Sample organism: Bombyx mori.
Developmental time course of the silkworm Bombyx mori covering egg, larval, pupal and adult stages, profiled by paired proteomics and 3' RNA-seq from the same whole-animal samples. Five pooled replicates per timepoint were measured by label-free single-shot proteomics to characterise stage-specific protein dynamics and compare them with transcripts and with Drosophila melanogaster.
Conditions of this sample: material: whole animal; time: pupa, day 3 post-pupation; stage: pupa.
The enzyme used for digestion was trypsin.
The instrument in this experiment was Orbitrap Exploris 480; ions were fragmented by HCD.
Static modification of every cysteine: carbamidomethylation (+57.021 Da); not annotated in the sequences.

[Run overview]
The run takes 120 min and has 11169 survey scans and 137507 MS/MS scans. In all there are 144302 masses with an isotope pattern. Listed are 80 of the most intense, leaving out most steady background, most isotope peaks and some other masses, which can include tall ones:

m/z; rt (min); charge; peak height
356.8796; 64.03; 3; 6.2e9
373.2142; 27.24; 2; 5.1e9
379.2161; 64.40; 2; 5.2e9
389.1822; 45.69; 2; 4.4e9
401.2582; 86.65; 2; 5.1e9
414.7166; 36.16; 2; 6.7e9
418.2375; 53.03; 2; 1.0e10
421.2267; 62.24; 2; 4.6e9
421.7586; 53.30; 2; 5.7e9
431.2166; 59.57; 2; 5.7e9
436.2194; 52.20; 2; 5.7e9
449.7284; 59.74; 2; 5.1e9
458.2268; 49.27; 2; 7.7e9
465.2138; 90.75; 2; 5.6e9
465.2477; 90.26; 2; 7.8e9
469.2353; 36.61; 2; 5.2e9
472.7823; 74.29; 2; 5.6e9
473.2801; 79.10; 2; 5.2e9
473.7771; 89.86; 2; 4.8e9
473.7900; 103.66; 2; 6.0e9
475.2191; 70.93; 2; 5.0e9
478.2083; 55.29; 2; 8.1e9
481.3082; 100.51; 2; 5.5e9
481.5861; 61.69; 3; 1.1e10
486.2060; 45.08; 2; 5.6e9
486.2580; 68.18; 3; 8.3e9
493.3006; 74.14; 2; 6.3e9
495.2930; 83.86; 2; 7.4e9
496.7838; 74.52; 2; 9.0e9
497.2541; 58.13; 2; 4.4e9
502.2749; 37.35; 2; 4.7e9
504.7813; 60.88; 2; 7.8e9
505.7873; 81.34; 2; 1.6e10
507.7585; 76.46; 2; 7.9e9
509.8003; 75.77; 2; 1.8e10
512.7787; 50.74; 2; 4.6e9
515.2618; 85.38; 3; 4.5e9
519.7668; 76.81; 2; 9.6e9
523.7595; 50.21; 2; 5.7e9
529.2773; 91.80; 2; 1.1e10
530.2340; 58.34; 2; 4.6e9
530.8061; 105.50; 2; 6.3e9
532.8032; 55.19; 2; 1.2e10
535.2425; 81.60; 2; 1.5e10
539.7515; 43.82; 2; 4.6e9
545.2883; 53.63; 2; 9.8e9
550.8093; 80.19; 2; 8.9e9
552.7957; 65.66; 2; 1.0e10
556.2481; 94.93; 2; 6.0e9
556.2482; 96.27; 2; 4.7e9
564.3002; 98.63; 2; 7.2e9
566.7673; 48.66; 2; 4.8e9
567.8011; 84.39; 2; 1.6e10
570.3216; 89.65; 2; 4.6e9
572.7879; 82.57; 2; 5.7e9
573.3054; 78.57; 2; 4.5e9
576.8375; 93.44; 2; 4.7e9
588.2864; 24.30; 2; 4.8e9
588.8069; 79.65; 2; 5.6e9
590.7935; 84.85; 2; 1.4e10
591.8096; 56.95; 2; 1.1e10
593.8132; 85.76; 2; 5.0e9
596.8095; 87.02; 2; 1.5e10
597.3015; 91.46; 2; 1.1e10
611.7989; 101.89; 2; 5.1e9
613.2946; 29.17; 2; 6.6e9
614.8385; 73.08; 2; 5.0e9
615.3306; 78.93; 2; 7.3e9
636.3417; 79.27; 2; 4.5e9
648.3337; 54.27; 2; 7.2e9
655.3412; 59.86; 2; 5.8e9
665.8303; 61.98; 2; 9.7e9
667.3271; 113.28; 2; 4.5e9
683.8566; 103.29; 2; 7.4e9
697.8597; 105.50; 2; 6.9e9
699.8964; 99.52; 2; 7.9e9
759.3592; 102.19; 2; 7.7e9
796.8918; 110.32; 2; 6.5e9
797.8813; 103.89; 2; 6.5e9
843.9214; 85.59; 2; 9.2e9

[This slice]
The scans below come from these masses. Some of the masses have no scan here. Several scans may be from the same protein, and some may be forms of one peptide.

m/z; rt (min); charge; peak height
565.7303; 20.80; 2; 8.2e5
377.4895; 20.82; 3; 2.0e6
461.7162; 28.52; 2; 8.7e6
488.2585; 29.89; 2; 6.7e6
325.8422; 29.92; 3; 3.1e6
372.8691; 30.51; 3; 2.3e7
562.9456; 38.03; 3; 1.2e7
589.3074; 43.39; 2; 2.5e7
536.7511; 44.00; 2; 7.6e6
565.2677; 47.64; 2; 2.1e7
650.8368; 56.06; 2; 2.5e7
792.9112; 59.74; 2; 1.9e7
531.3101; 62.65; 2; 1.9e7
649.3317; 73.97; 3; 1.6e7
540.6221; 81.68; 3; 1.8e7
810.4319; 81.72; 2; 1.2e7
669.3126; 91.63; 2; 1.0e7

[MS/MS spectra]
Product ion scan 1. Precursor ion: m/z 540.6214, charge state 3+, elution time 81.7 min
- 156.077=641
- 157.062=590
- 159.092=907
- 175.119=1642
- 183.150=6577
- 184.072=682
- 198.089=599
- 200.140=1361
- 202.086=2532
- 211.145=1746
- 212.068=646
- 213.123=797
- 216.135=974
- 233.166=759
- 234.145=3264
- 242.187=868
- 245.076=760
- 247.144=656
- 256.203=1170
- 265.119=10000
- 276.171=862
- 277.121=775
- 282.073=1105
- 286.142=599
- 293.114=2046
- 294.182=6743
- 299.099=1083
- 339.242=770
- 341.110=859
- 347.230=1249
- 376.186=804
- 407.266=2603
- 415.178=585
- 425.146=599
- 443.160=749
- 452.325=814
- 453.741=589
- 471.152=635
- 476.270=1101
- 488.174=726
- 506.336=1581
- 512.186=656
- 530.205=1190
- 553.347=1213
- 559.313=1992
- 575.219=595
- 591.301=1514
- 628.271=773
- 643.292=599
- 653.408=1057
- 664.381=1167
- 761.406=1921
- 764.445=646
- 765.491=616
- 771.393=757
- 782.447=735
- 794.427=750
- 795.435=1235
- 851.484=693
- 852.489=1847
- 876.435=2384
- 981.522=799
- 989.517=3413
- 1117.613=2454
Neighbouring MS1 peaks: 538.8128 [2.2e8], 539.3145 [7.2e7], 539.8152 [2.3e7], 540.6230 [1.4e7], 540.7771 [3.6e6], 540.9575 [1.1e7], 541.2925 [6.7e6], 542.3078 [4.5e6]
Fragment matches: 234.145 [y2], 347.230 [y3], 476.270 [y4], 591.301 [y5], 761.406 [y7], 876.435 [y8], 989.517 [y9], 1117.613 [y10], 559.313 [y10(2+)], 664.381 [y12(2+)], 293.114 [b2], 216.135 [y2-H2O], 265.119 [a2], 286.142 [int LDG], 339.242 [int PIK], 452.325 [int PIKL]
Call: YEPIKLDGIDEISK [99%]
From: Talin-1 (A0A8R2M506)

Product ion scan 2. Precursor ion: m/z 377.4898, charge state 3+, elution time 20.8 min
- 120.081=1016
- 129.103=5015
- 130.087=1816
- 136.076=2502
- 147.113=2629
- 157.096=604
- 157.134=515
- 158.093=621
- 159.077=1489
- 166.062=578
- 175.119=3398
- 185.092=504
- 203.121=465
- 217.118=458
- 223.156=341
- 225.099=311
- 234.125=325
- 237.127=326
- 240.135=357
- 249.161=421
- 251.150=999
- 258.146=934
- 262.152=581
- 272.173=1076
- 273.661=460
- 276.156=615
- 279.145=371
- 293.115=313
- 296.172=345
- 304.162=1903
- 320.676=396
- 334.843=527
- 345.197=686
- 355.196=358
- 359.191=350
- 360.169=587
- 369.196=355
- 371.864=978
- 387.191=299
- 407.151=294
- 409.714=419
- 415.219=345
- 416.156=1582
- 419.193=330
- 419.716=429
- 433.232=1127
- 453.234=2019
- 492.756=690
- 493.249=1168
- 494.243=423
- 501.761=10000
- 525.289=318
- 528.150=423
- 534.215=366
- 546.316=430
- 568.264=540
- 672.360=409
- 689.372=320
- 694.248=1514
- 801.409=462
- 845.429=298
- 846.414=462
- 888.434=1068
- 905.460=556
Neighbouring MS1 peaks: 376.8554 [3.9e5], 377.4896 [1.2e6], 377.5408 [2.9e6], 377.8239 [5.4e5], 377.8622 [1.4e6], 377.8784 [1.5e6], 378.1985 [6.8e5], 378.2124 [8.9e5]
Fragment matches: 175.119 [y1], 304.162 [y2], 419.193 [y3], 534.215 [y4], 694.248 [y5], 416.156 [y6(2+)], 158.093 [y1-NH3], 407.151 [y6-H2O(2+)], 159.077 [a2]
Call: DAIHCDDER [98%]
From: Talin-1 (A0A8R2M506)

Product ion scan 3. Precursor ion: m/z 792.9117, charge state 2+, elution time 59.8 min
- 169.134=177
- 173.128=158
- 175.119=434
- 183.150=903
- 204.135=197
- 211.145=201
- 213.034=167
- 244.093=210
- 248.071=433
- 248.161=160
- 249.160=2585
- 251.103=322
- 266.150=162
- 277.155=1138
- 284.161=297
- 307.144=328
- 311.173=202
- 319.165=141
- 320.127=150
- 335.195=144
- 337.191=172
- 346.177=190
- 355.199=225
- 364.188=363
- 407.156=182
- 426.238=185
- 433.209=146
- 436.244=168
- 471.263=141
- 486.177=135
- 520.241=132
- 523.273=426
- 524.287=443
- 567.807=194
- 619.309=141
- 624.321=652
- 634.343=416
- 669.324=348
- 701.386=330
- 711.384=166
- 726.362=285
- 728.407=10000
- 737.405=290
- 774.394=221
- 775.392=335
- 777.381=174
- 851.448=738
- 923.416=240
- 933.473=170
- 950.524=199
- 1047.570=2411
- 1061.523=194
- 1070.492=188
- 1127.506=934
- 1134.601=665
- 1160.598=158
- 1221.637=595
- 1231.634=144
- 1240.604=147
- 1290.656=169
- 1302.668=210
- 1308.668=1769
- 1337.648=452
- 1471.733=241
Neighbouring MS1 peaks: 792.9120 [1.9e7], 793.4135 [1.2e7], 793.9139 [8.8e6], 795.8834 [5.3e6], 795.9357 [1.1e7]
Fragment matches: 248.161 [y2], 335.195 [y3], 436.244 [y4], 523.273 [y5], 624.321 [y6], 737.405 [y7], 851.448 [y8], 950.524 [y9], 1047.570 [y10], 524.287 [y10(2+)], 1134.601 [y11], 567.807 [y11(2+)], 1221.637 [y12], 1308.668 [y13], 1471.733 [y14], 277.155 [b2], 364.188 [b3], 1290.656 [y13-H2O], 346.177 [b3-H2O], 433.209 [b4-H2O], 520.241 [b5-H2O], 249.160 [a2], 251.103 [int YS], 266.150 [int SPV-H2O], 284.161 [int SPV], 311.173 [int PVN]
Call: IYSSSPVNLTSTSTK [99%]
From: Talin-1 (A0A8R2M506)
Probably co-isolated: SCPIGFECPSTTTK [z=2] - 248.071 [b2], 634.343 [y6], 923.416 [y8], 1127.506 [y10], 1337.648 [y12]

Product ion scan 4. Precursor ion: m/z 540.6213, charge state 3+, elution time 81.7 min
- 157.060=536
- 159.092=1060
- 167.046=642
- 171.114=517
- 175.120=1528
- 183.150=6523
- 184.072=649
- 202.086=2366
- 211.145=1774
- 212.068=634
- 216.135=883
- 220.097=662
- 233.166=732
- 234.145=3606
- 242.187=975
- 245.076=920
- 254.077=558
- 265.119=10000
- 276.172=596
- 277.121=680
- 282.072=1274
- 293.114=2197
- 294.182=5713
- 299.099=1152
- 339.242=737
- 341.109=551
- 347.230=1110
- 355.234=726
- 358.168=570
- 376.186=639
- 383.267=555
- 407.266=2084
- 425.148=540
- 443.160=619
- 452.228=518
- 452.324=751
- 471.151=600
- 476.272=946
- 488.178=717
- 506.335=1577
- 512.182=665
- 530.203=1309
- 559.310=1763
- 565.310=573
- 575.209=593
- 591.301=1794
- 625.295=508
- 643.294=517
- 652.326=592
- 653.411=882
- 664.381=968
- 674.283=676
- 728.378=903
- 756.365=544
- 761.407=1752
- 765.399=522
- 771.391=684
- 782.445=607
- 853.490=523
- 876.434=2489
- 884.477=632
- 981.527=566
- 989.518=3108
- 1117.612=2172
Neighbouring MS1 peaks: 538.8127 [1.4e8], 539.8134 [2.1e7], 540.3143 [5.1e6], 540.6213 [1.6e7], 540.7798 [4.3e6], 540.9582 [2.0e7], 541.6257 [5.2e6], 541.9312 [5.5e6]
The same precursor as scan 1 and at about the same time. Recurring here: that scan's y4, y5, y7, y8, y9, y10, y10(2+) and y12(2+).
Fragment matches: 234.145 [y2], 347.230 [y3], 476.272 [y4], 591.301 [y5], 761.407 [y7], 876.434 [y8], 989.518 [y9], 1117.612 [y10], 559.310 [y10(2+)], 664.381 [y12(2+)], 293.114 [b2], 216.135 [y2-H2O], 728.378 [b13-H2O(2+)], 265.119 [a2], 339.242 [int PIK], 452.324 [int PIKL]
Call: YEPIKLDGIDEISK [99%]
From: Talin-1 (A0A8R2M506)

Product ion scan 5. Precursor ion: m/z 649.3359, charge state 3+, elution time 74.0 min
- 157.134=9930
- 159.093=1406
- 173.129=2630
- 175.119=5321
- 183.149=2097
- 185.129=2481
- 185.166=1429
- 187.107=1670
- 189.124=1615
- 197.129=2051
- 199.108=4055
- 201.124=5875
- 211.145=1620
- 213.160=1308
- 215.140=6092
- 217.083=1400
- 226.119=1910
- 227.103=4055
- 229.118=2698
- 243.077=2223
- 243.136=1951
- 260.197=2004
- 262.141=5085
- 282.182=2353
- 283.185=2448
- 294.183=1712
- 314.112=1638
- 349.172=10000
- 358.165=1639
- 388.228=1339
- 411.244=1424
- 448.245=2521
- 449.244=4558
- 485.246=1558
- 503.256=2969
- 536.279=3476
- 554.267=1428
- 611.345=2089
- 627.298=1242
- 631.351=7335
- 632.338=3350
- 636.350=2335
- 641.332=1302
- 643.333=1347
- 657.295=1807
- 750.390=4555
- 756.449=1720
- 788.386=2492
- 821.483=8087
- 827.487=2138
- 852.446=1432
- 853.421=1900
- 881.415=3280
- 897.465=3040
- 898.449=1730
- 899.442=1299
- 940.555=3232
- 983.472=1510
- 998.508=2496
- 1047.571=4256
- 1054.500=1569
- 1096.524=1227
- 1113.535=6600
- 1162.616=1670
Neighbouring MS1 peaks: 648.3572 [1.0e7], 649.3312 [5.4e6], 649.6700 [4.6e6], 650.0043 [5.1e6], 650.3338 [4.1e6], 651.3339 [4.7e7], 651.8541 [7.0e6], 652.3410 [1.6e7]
Fragment matches: 260.197 [y2], 611.345 [y5], 821.483 [y7], 411.244 [y7(2+)], 1047.571 [y9], 788.386 [y13(2+)], 852.446 [y14(2+)], 243.136 [b2], 899.442 [b7], 881.415 [b7-H2O], 554.267 [b9-H2O(2+)], 215.140 [a2], 643.333 [p-H2O(3+)], 503.256 [int EPIY]
Call: ELKFDEHPEPIYSTLK [90%]
From: Talin-1 (A0A8R2M506)

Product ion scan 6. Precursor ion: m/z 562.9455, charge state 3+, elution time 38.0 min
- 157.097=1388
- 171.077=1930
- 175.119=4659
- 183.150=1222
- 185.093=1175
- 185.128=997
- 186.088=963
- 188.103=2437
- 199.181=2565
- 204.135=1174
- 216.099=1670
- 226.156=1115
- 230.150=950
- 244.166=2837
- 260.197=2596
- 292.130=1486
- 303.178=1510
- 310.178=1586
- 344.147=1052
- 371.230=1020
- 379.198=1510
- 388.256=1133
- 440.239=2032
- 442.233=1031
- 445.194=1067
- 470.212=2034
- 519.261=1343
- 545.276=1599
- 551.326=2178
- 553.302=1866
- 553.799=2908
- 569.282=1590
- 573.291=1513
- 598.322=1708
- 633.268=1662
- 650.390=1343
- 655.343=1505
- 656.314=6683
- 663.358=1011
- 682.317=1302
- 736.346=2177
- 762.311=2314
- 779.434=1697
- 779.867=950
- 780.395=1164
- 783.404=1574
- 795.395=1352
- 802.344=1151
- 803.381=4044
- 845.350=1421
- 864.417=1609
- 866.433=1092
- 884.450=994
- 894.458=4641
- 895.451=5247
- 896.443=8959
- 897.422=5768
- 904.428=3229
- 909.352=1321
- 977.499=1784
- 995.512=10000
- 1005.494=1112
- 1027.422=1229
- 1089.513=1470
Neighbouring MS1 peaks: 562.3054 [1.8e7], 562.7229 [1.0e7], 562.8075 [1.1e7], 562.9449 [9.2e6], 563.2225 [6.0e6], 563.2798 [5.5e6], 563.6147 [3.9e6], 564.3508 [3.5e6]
Fragment matches: 175.119 [y1], 303.178 [y2], 440.239 [y3], 569.282 [y4], 656.314 [y5], 803.381 [y6], 904.428 [y7], 1089.513 [y9], 779.867 [y14(2+)], 226.156 [b2], 157.097 [b3(2+)], 598.322 [b6], 655.343 [b7], 783.404 [b8], 884.450 [b9], 866.433 [b9-H2O]
Call: KPSDGLGQTFSEHQR [99%]
From: Talin-1 (A0A8R2M506)

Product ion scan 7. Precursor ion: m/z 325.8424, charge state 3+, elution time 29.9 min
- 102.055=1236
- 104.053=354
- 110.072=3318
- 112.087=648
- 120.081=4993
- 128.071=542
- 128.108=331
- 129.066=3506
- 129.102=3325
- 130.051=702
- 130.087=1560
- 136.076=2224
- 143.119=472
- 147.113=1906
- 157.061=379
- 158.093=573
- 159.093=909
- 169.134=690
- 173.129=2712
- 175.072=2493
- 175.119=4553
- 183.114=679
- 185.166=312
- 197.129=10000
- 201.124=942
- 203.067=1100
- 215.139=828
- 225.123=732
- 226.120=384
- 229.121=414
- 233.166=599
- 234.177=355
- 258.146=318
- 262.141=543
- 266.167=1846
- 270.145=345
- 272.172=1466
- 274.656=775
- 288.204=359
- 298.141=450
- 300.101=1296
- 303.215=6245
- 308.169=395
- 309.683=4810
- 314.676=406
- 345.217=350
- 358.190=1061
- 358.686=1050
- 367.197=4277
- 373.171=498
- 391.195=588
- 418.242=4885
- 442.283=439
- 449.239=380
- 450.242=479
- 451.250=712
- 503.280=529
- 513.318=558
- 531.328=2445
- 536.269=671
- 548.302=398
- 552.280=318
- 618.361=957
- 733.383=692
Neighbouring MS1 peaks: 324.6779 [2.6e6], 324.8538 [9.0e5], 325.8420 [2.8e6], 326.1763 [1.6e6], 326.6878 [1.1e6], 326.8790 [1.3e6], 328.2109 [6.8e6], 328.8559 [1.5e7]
Fragment matches: 175.119 [y1], 303.215 [y2], 418.242 [y3], 531.328 [y4], 266.167 [y4(2+)], 618.361 [y5], 309.683 [y5(2+)], 733.383 [y6], 367.197 [y6(2+)], 158.093 [y1-NH3], 513.318 [y4-H2O], 358.190 [y6-H2O(2+)], 358.686 [y6-NH3(2+)], 225.123 [b2-H2O], 102.055 [a1], 215.139 [a2], 112.087 [Imm-R-NH3]
Call: EIDSLDKR [99%]
From: Talin-1 (A0A8R2M506)

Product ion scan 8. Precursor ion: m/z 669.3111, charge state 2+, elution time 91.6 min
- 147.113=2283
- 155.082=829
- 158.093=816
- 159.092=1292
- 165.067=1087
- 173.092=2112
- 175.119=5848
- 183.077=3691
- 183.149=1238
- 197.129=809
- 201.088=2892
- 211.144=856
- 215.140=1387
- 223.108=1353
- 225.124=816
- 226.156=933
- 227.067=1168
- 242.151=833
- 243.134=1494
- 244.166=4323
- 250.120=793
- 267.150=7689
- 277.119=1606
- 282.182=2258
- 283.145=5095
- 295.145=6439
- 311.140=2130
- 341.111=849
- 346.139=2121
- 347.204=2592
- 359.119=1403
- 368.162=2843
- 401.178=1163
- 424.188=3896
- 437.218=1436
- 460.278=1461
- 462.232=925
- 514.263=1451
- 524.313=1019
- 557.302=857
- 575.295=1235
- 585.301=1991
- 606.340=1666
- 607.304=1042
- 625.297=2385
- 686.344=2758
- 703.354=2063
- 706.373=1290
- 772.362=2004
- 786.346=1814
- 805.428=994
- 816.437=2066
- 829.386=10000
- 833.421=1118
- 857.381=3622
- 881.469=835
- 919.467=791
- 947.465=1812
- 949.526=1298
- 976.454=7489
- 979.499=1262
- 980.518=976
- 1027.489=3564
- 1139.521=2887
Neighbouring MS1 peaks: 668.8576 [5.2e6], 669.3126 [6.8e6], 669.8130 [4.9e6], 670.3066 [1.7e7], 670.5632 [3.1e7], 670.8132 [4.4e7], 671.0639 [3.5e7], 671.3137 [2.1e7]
Fragment matches: 175.119 [y1], 437.218 [y3], 786.346 [y6], 857.381 [y7], 1027.489 [y9], 311.140 [b2], 368.162 [b3], 158.093 [y1-NH3], 283.145 [a2]
Call: FYGIAYADFDR [99%]
From: ZP domain-containing protein (A0A8R2M1X6)

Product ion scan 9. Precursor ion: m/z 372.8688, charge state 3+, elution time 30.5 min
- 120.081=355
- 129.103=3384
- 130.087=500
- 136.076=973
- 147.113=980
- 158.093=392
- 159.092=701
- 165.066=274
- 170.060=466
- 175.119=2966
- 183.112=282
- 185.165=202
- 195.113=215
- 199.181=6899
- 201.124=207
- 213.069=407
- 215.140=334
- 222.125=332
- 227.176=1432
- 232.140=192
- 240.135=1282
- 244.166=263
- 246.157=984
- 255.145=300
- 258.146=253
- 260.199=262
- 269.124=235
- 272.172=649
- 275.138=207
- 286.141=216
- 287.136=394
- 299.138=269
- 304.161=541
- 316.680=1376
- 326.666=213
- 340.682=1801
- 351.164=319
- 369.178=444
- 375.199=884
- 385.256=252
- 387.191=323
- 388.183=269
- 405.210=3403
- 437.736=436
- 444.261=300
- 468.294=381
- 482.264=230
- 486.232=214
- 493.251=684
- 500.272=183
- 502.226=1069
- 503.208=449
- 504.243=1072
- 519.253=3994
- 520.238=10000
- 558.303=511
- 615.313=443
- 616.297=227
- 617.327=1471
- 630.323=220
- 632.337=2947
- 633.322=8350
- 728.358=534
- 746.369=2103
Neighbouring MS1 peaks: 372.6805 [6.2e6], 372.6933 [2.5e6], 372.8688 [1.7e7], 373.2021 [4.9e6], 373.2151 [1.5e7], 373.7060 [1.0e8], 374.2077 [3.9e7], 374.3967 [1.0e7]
Fragment matches: 175.119 [y1], 246.157 [y2], 375.199 [y3], 504.243 [y4], 617.327 [y5], 746.369 [y6], 437.736 [y7(2+)], 500.272 [b4], 158.093 [y1-NH3], 486.232 [y4-H2O], 728.358 [y6-H2O], 493.251 [y8-H2O(2+)], 482.264 [b4-H2O], 215.140 [a2]
Call: IEKELEEAR [99%]
From: Talin-1 (A0A8R2M506)

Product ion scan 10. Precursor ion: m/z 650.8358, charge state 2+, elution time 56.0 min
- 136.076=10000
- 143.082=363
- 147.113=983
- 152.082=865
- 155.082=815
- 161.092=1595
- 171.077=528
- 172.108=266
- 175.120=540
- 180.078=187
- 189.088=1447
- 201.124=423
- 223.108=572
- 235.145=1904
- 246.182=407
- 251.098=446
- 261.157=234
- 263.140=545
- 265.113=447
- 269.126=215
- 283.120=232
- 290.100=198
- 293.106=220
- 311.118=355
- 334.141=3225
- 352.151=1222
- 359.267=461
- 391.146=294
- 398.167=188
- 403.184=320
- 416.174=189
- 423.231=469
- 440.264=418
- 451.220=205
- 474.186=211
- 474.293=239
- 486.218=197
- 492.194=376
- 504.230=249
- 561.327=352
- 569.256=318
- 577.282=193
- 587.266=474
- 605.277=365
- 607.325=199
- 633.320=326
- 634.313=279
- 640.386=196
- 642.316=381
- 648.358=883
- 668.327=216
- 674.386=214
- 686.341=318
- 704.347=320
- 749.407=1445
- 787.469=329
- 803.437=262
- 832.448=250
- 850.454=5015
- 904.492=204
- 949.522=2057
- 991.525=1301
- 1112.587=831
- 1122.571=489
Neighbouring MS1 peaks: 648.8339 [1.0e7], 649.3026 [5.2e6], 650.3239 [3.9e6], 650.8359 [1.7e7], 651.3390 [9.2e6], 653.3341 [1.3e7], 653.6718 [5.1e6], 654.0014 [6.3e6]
Fragment matches: 147.113 [y1], 246.182 [y2], 359.267 [y3], 474.293 [y4], 561.327 [y5], 648.358 [y6], 749.407 [y7], 850.454 [y8], 949.522 [y9], 1112.587 [y10], 189.088 [b2], 352.151 [b3], 451.220 [b4], 832.448 [y8-H2O], 171.077 [b2-H2O], 334.141 [b3-H2O], 161.092 [a2], 201.124 [int VT], 235.145 [int YV-CO], 263.140 [int YV], 290.100 [int SSD], 391.146 [int TSSD], 403.184 [int SSDL], 136.076 [Imm-Y]
Call: TSYVTTSSDLVK [99%]
From: Talin-1 (A0A8R2M506)

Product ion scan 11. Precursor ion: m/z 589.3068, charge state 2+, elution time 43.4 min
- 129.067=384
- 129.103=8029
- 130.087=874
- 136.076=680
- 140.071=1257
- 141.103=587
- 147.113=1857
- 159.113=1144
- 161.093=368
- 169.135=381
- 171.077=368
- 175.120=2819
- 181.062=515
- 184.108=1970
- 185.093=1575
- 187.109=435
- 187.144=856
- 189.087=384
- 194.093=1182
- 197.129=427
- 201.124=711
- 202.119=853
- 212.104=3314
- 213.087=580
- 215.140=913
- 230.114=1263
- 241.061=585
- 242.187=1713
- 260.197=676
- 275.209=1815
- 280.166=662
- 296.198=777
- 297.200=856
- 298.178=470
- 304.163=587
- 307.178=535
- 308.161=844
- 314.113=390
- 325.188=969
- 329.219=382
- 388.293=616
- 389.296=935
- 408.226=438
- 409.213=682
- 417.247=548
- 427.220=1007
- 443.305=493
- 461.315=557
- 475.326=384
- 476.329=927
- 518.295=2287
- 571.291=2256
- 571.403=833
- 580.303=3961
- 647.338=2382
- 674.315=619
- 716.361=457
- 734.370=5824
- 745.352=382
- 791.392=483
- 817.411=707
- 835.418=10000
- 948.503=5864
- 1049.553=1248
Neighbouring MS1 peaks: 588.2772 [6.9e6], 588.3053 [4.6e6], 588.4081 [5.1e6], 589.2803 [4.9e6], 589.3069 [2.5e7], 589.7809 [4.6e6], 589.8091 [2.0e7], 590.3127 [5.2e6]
Fragment matches: 175.120 [y1], 304.163 [y2], 417.247 [y3], 518.295 [y4], 647.338 [y5], 734.370 [y6], 835.418 [y7], 948.503 [y8], 1049.553 [y9], 230.114 [b2], 716.361 [y6-H2O], 817.411 [y7-H2O], 212.104 [b2-H2O], 213.087 [b2-NH3], 325.188 [b3-H2O], 427.220 [b4-NH3], 202.119 [a2], 580.303 [p-H2O(2+)], 161.093 [int TS-CO], 171.077 [int TS-H2O], 187.144 [int TI-CO], 189.087 [int TS], 197.129 [int TI-H2O], 215.140 [int TI]
Call: QTITSETIER [99%]
From: Talin-1 (A0A8R2M506)

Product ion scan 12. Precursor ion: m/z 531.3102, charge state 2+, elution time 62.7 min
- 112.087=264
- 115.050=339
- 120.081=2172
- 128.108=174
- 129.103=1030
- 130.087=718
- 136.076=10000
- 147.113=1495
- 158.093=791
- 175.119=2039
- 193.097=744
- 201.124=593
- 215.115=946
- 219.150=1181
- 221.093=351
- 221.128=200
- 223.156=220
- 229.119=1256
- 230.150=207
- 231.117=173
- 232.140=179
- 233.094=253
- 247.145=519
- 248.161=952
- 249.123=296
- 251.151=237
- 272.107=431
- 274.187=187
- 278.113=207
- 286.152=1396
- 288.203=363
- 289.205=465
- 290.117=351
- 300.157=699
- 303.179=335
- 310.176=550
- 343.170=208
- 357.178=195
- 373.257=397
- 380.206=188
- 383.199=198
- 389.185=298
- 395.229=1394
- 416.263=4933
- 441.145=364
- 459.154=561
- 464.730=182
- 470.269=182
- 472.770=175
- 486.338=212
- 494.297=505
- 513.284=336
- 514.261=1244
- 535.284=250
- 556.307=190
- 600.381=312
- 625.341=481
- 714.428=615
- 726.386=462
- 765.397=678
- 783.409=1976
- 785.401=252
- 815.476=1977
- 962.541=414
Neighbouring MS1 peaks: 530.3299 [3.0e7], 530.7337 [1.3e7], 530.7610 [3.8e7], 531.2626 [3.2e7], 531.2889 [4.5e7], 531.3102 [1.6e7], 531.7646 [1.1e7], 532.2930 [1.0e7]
Fragment matches: 175.119 [y1], 274.187 [y2], 373.257 [y3], 486.338 [y4], 600.381 [y5], 714.428 [y6], 815.476 [y7], 962.541 [y8], 247.145 [b2], 158.093 [y1-NH3], 472.770 [y8-H2O(2+)], 219.150 [a2], 112.087 [Imm-R-NH3], 120.081 [Imm-F]
Call: VFTNNIVVR [99%]
From: ZP domain-containing protein (A0A8R2M1X6)

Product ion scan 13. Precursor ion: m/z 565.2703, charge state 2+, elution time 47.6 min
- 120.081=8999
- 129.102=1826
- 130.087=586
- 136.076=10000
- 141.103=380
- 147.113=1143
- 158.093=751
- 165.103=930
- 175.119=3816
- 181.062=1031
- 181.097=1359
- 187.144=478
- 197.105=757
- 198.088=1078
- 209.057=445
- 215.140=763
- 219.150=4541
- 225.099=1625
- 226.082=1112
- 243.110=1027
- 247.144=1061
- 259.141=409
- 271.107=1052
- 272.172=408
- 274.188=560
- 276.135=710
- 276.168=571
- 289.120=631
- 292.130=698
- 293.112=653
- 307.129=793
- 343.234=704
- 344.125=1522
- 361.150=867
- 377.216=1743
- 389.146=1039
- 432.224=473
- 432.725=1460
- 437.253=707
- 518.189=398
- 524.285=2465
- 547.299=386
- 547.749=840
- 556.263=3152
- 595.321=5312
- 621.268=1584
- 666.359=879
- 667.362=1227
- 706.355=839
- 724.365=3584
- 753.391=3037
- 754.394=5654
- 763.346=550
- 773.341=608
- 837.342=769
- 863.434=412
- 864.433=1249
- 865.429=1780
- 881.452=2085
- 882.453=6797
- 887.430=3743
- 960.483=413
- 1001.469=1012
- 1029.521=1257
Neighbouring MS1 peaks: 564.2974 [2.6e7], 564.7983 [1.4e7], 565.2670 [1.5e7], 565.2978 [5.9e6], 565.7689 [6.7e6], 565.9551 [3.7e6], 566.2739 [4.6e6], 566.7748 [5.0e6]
Fragment matches: 175.119 [y1], 276.168 [y2], 377.216 [y3], 524.285 [y4], 595.321 [y5], 724.365 [y6], 887.430 [y7], 1001.469 [y8], 243.110 [b2], 158.093 [y1-NH3], 259.141 [y2-NH3], 706.355 [y6-H2O], 225.099 [b2-H2O], 226.082 [b2-NH3], 389.146 [b3-NH3], 518.189 [b4-NH3], 837.342 [b7-NH3], 556.263 [p-H2O(2+)], 293.112 [int YE], 120.081 [Imm-F], 136.076 [Imm-Y]
Call: QNYEAFTTR [99%]
From: Talin-1 (A0A8R2M506)

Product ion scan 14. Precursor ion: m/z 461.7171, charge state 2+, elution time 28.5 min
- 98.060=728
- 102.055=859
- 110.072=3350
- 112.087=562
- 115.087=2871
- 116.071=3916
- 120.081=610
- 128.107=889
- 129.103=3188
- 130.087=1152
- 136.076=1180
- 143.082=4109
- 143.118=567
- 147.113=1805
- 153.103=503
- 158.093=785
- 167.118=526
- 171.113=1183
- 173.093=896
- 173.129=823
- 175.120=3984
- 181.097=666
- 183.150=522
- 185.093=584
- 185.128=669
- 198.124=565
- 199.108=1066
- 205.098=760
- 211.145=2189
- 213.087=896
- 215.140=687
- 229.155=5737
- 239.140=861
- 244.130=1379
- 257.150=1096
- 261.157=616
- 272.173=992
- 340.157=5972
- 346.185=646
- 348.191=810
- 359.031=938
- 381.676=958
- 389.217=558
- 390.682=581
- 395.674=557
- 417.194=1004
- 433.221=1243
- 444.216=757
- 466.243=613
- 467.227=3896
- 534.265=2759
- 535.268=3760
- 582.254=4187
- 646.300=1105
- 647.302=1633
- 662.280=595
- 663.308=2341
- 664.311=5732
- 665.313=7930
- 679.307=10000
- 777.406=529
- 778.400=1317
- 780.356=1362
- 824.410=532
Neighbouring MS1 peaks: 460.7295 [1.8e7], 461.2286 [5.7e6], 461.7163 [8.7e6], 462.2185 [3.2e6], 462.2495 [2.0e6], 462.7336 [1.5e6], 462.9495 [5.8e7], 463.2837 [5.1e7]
Fragment matches: 175.120 [y1], 467.227 [y3], 582.254 [y4], 679.307 [y5], 340.157 [y5(2+)], 780.356 [y6], 390.682 [y6(2+)], 143.082 [b2], 244.130 [b3], 158.093 [y1-NH3], 662.280 [y5-NH3], 381.676 [y6-H2O(2+)], 417.194 [y7-H2O(2+)], 115.087 [a2], 102.055 [Imm-E], 112.087 [Imm-R-NH3], 136.076 [Imm-Y]
Call: AATPDYER [99%]
From: Talin-1 (A0A8R2M506)

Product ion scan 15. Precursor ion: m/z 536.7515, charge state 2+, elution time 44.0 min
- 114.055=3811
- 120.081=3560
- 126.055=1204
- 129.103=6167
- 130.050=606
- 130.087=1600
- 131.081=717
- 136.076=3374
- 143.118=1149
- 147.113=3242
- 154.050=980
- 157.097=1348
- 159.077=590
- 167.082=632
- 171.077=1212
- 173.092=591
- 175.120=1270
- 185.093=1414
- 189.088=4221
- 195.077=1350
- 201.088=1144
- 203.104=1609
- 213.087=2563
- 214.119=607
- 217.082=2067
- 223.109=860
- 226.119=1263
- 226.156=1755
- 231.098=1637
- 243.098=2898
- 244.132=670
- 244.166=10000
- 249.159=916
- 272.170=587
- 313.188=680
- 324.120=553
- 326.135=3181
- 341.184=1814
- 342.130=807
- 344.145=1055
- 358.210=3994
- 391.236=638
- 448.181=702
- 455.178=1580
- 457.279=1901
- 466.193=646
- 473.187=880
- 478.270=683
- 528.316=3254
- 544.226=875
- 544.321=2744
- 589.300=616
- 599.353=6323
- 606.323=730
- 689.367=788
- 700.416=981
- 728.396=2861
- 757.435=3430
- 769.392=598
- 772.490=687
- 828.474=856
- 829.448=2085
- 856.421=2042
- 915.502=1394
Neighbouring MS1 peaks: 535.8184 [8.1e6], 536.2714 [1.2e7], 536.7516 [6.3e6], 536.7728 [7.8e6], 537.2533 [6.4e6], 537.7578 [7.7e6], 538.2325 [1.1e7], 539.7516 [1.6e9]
Fragment matches: 147.113 [y1], 244.166 [y2], 391.236 [y3], 478.270 [y4], 606.323 [y5], 769.392 [y6], 856.421 [y7], 217.082 [b2], 129.103 [y1-H2O], 130.087 [y1-NH3], 226.156 [y2-H2O], 589.300 [y5-NH3], 189.088 [a2], 466.193 [int SYQS], 120.081 [Imm-F], 136.076 [Imm-Y]
Call: SESYQSFPK [99%]
From: Talin-1 (A0A8R2M506)

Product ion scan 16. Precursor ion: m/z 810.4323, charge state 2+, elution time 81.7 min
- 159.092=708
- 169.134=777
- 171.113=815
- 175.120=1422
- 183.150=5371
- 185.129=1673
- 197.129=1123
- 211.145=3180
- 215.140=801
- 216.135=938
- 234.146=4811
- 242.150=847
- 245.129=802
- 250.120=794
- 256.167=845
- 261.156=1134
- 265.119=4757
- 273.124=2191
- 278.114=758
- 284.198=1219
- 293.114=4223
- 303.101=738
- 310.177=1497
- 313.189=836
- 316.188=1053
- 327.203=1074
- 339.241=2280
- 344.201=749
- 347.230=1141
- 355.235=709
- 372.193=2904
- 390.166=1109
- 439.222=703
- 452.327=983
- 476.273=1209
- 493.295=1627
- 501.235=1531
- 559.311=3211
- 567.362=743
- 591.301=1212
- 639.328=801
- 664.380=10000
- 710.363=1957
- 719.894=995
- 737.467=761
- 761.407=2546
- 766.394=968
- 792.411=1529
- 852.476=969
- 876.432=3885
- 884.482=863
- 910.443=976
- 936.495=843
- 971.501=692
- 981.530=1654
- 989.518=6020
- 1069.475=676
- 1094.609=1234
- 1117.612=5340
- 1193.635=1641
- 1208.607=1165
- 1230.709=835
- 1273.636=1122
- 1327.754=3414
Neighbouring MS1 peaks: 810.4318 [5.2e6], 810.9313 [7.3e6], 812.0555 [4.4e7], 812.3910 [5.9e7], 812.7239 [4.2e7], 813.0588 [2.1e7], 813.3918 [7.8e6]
Same neutral mass as scan 1, at another charge and at about the same time. The peaks in common include scan 1's y4, y5, y7, y8, y9, y10, y10(2+) and y12(2+).
Fragment matches: 234.146 [y2], 347.230 [y3], 476.273 [y4], 591.301 [y5], 761.407 [y7], 876.432 [y8], 989.518 [y9], 1117.612 [y10], 559.311 [y10(2+)], 1327.754 [y12], 664.380 [y12(2+)], 293.114 [b2], 390.166 [b3], 1273.636 [b11], 216.135 [y2-H2O], 971.501 [y9-H2O], 719.894 [y13-H2O(2+)], 265.119 [a2], 171.113 [int GI], 183.150 [int PI-CO], 211.145 [int PI], 339.241 [int PIK], 452.327 [int PIKL]
Call: YEPIKLDGIDEISK [99%]
From: Talin-1 (A0A8R2M506)

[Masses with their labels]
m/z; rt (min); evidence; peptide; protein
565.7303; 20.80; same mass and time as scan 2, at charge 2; DAIHCDDER; Talin-1 (A0A8R2M506)
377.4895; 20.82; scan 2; DAIHCDDER; Talin-1 (A0A8R2M506)
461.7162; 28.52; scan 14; AATPDYER; Talin-1 (A0A8R2M506)
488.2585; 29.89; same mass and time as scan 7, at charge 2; EIDSLDKR; Talin-1 (A0A8R2M506)
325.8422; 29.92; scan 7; EIDSLDKR; Talin-1 (A0A8R2M506)
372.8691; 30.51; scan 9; IEKELEEAR; Talin-1 (A0A8R2M506)
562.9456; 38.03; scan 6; KPSDGLGQTFSEHQR; Talin-1 (A0A8R2M506)
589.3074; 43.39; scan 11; QTITSETIER; Talin-1 (A0A8R2M506)
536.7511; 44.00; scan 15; SESYQSFPK; Talin-1 (A0A8R2M506)
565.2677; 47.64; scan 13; QNYEAFTTR; Talin-1 (A0A8R2M506)
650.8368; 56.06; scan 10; TSYVTTSSDLVK; Talin-1 (A0A8R2M506)
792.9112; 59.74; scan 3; IYSSSPVNLTSTSTK; Talin-1 (A0A8R2M506)
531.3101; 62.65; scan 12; VFTNNIVVR; ZP domain-containing protein (A0A8R2M1X6)
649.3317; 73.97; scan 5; ELKFDEHPEPIYSTLK; Talin-1 (A0A8R2M506)
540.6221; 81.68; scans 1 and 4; YEPIKLDGIDEISK; Talin-1 (A0A8R2M506)
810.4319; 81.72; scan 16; YEPIKLDGIDEISK; Talin-1 (A0A8R2M506)
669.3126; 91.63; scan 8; FYGIAYADFDR; ZP domain-containing protein (A0A8R2M1X6)

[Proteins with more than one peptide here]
- Scans 1, 2, 3, 4, 5, 6, 7, 9, 10, 11, 13, 14, 15 and 16: 12 peptides of Talin-1 (A0A8R2M506). These scans cover residues 3063-3071, 3096-3104, 3213-3221, 3332-3362, 3380-3388, 3413-3432, 3472-3500, 3558-3565 and 3569-3578 of its 3601 residues.
- Scans 8 and 12: 2 peptides of ZP domain-containing protein (A0A8R2M1X6). These scans cover residues 81-91 and 123-131 of its 871 residues.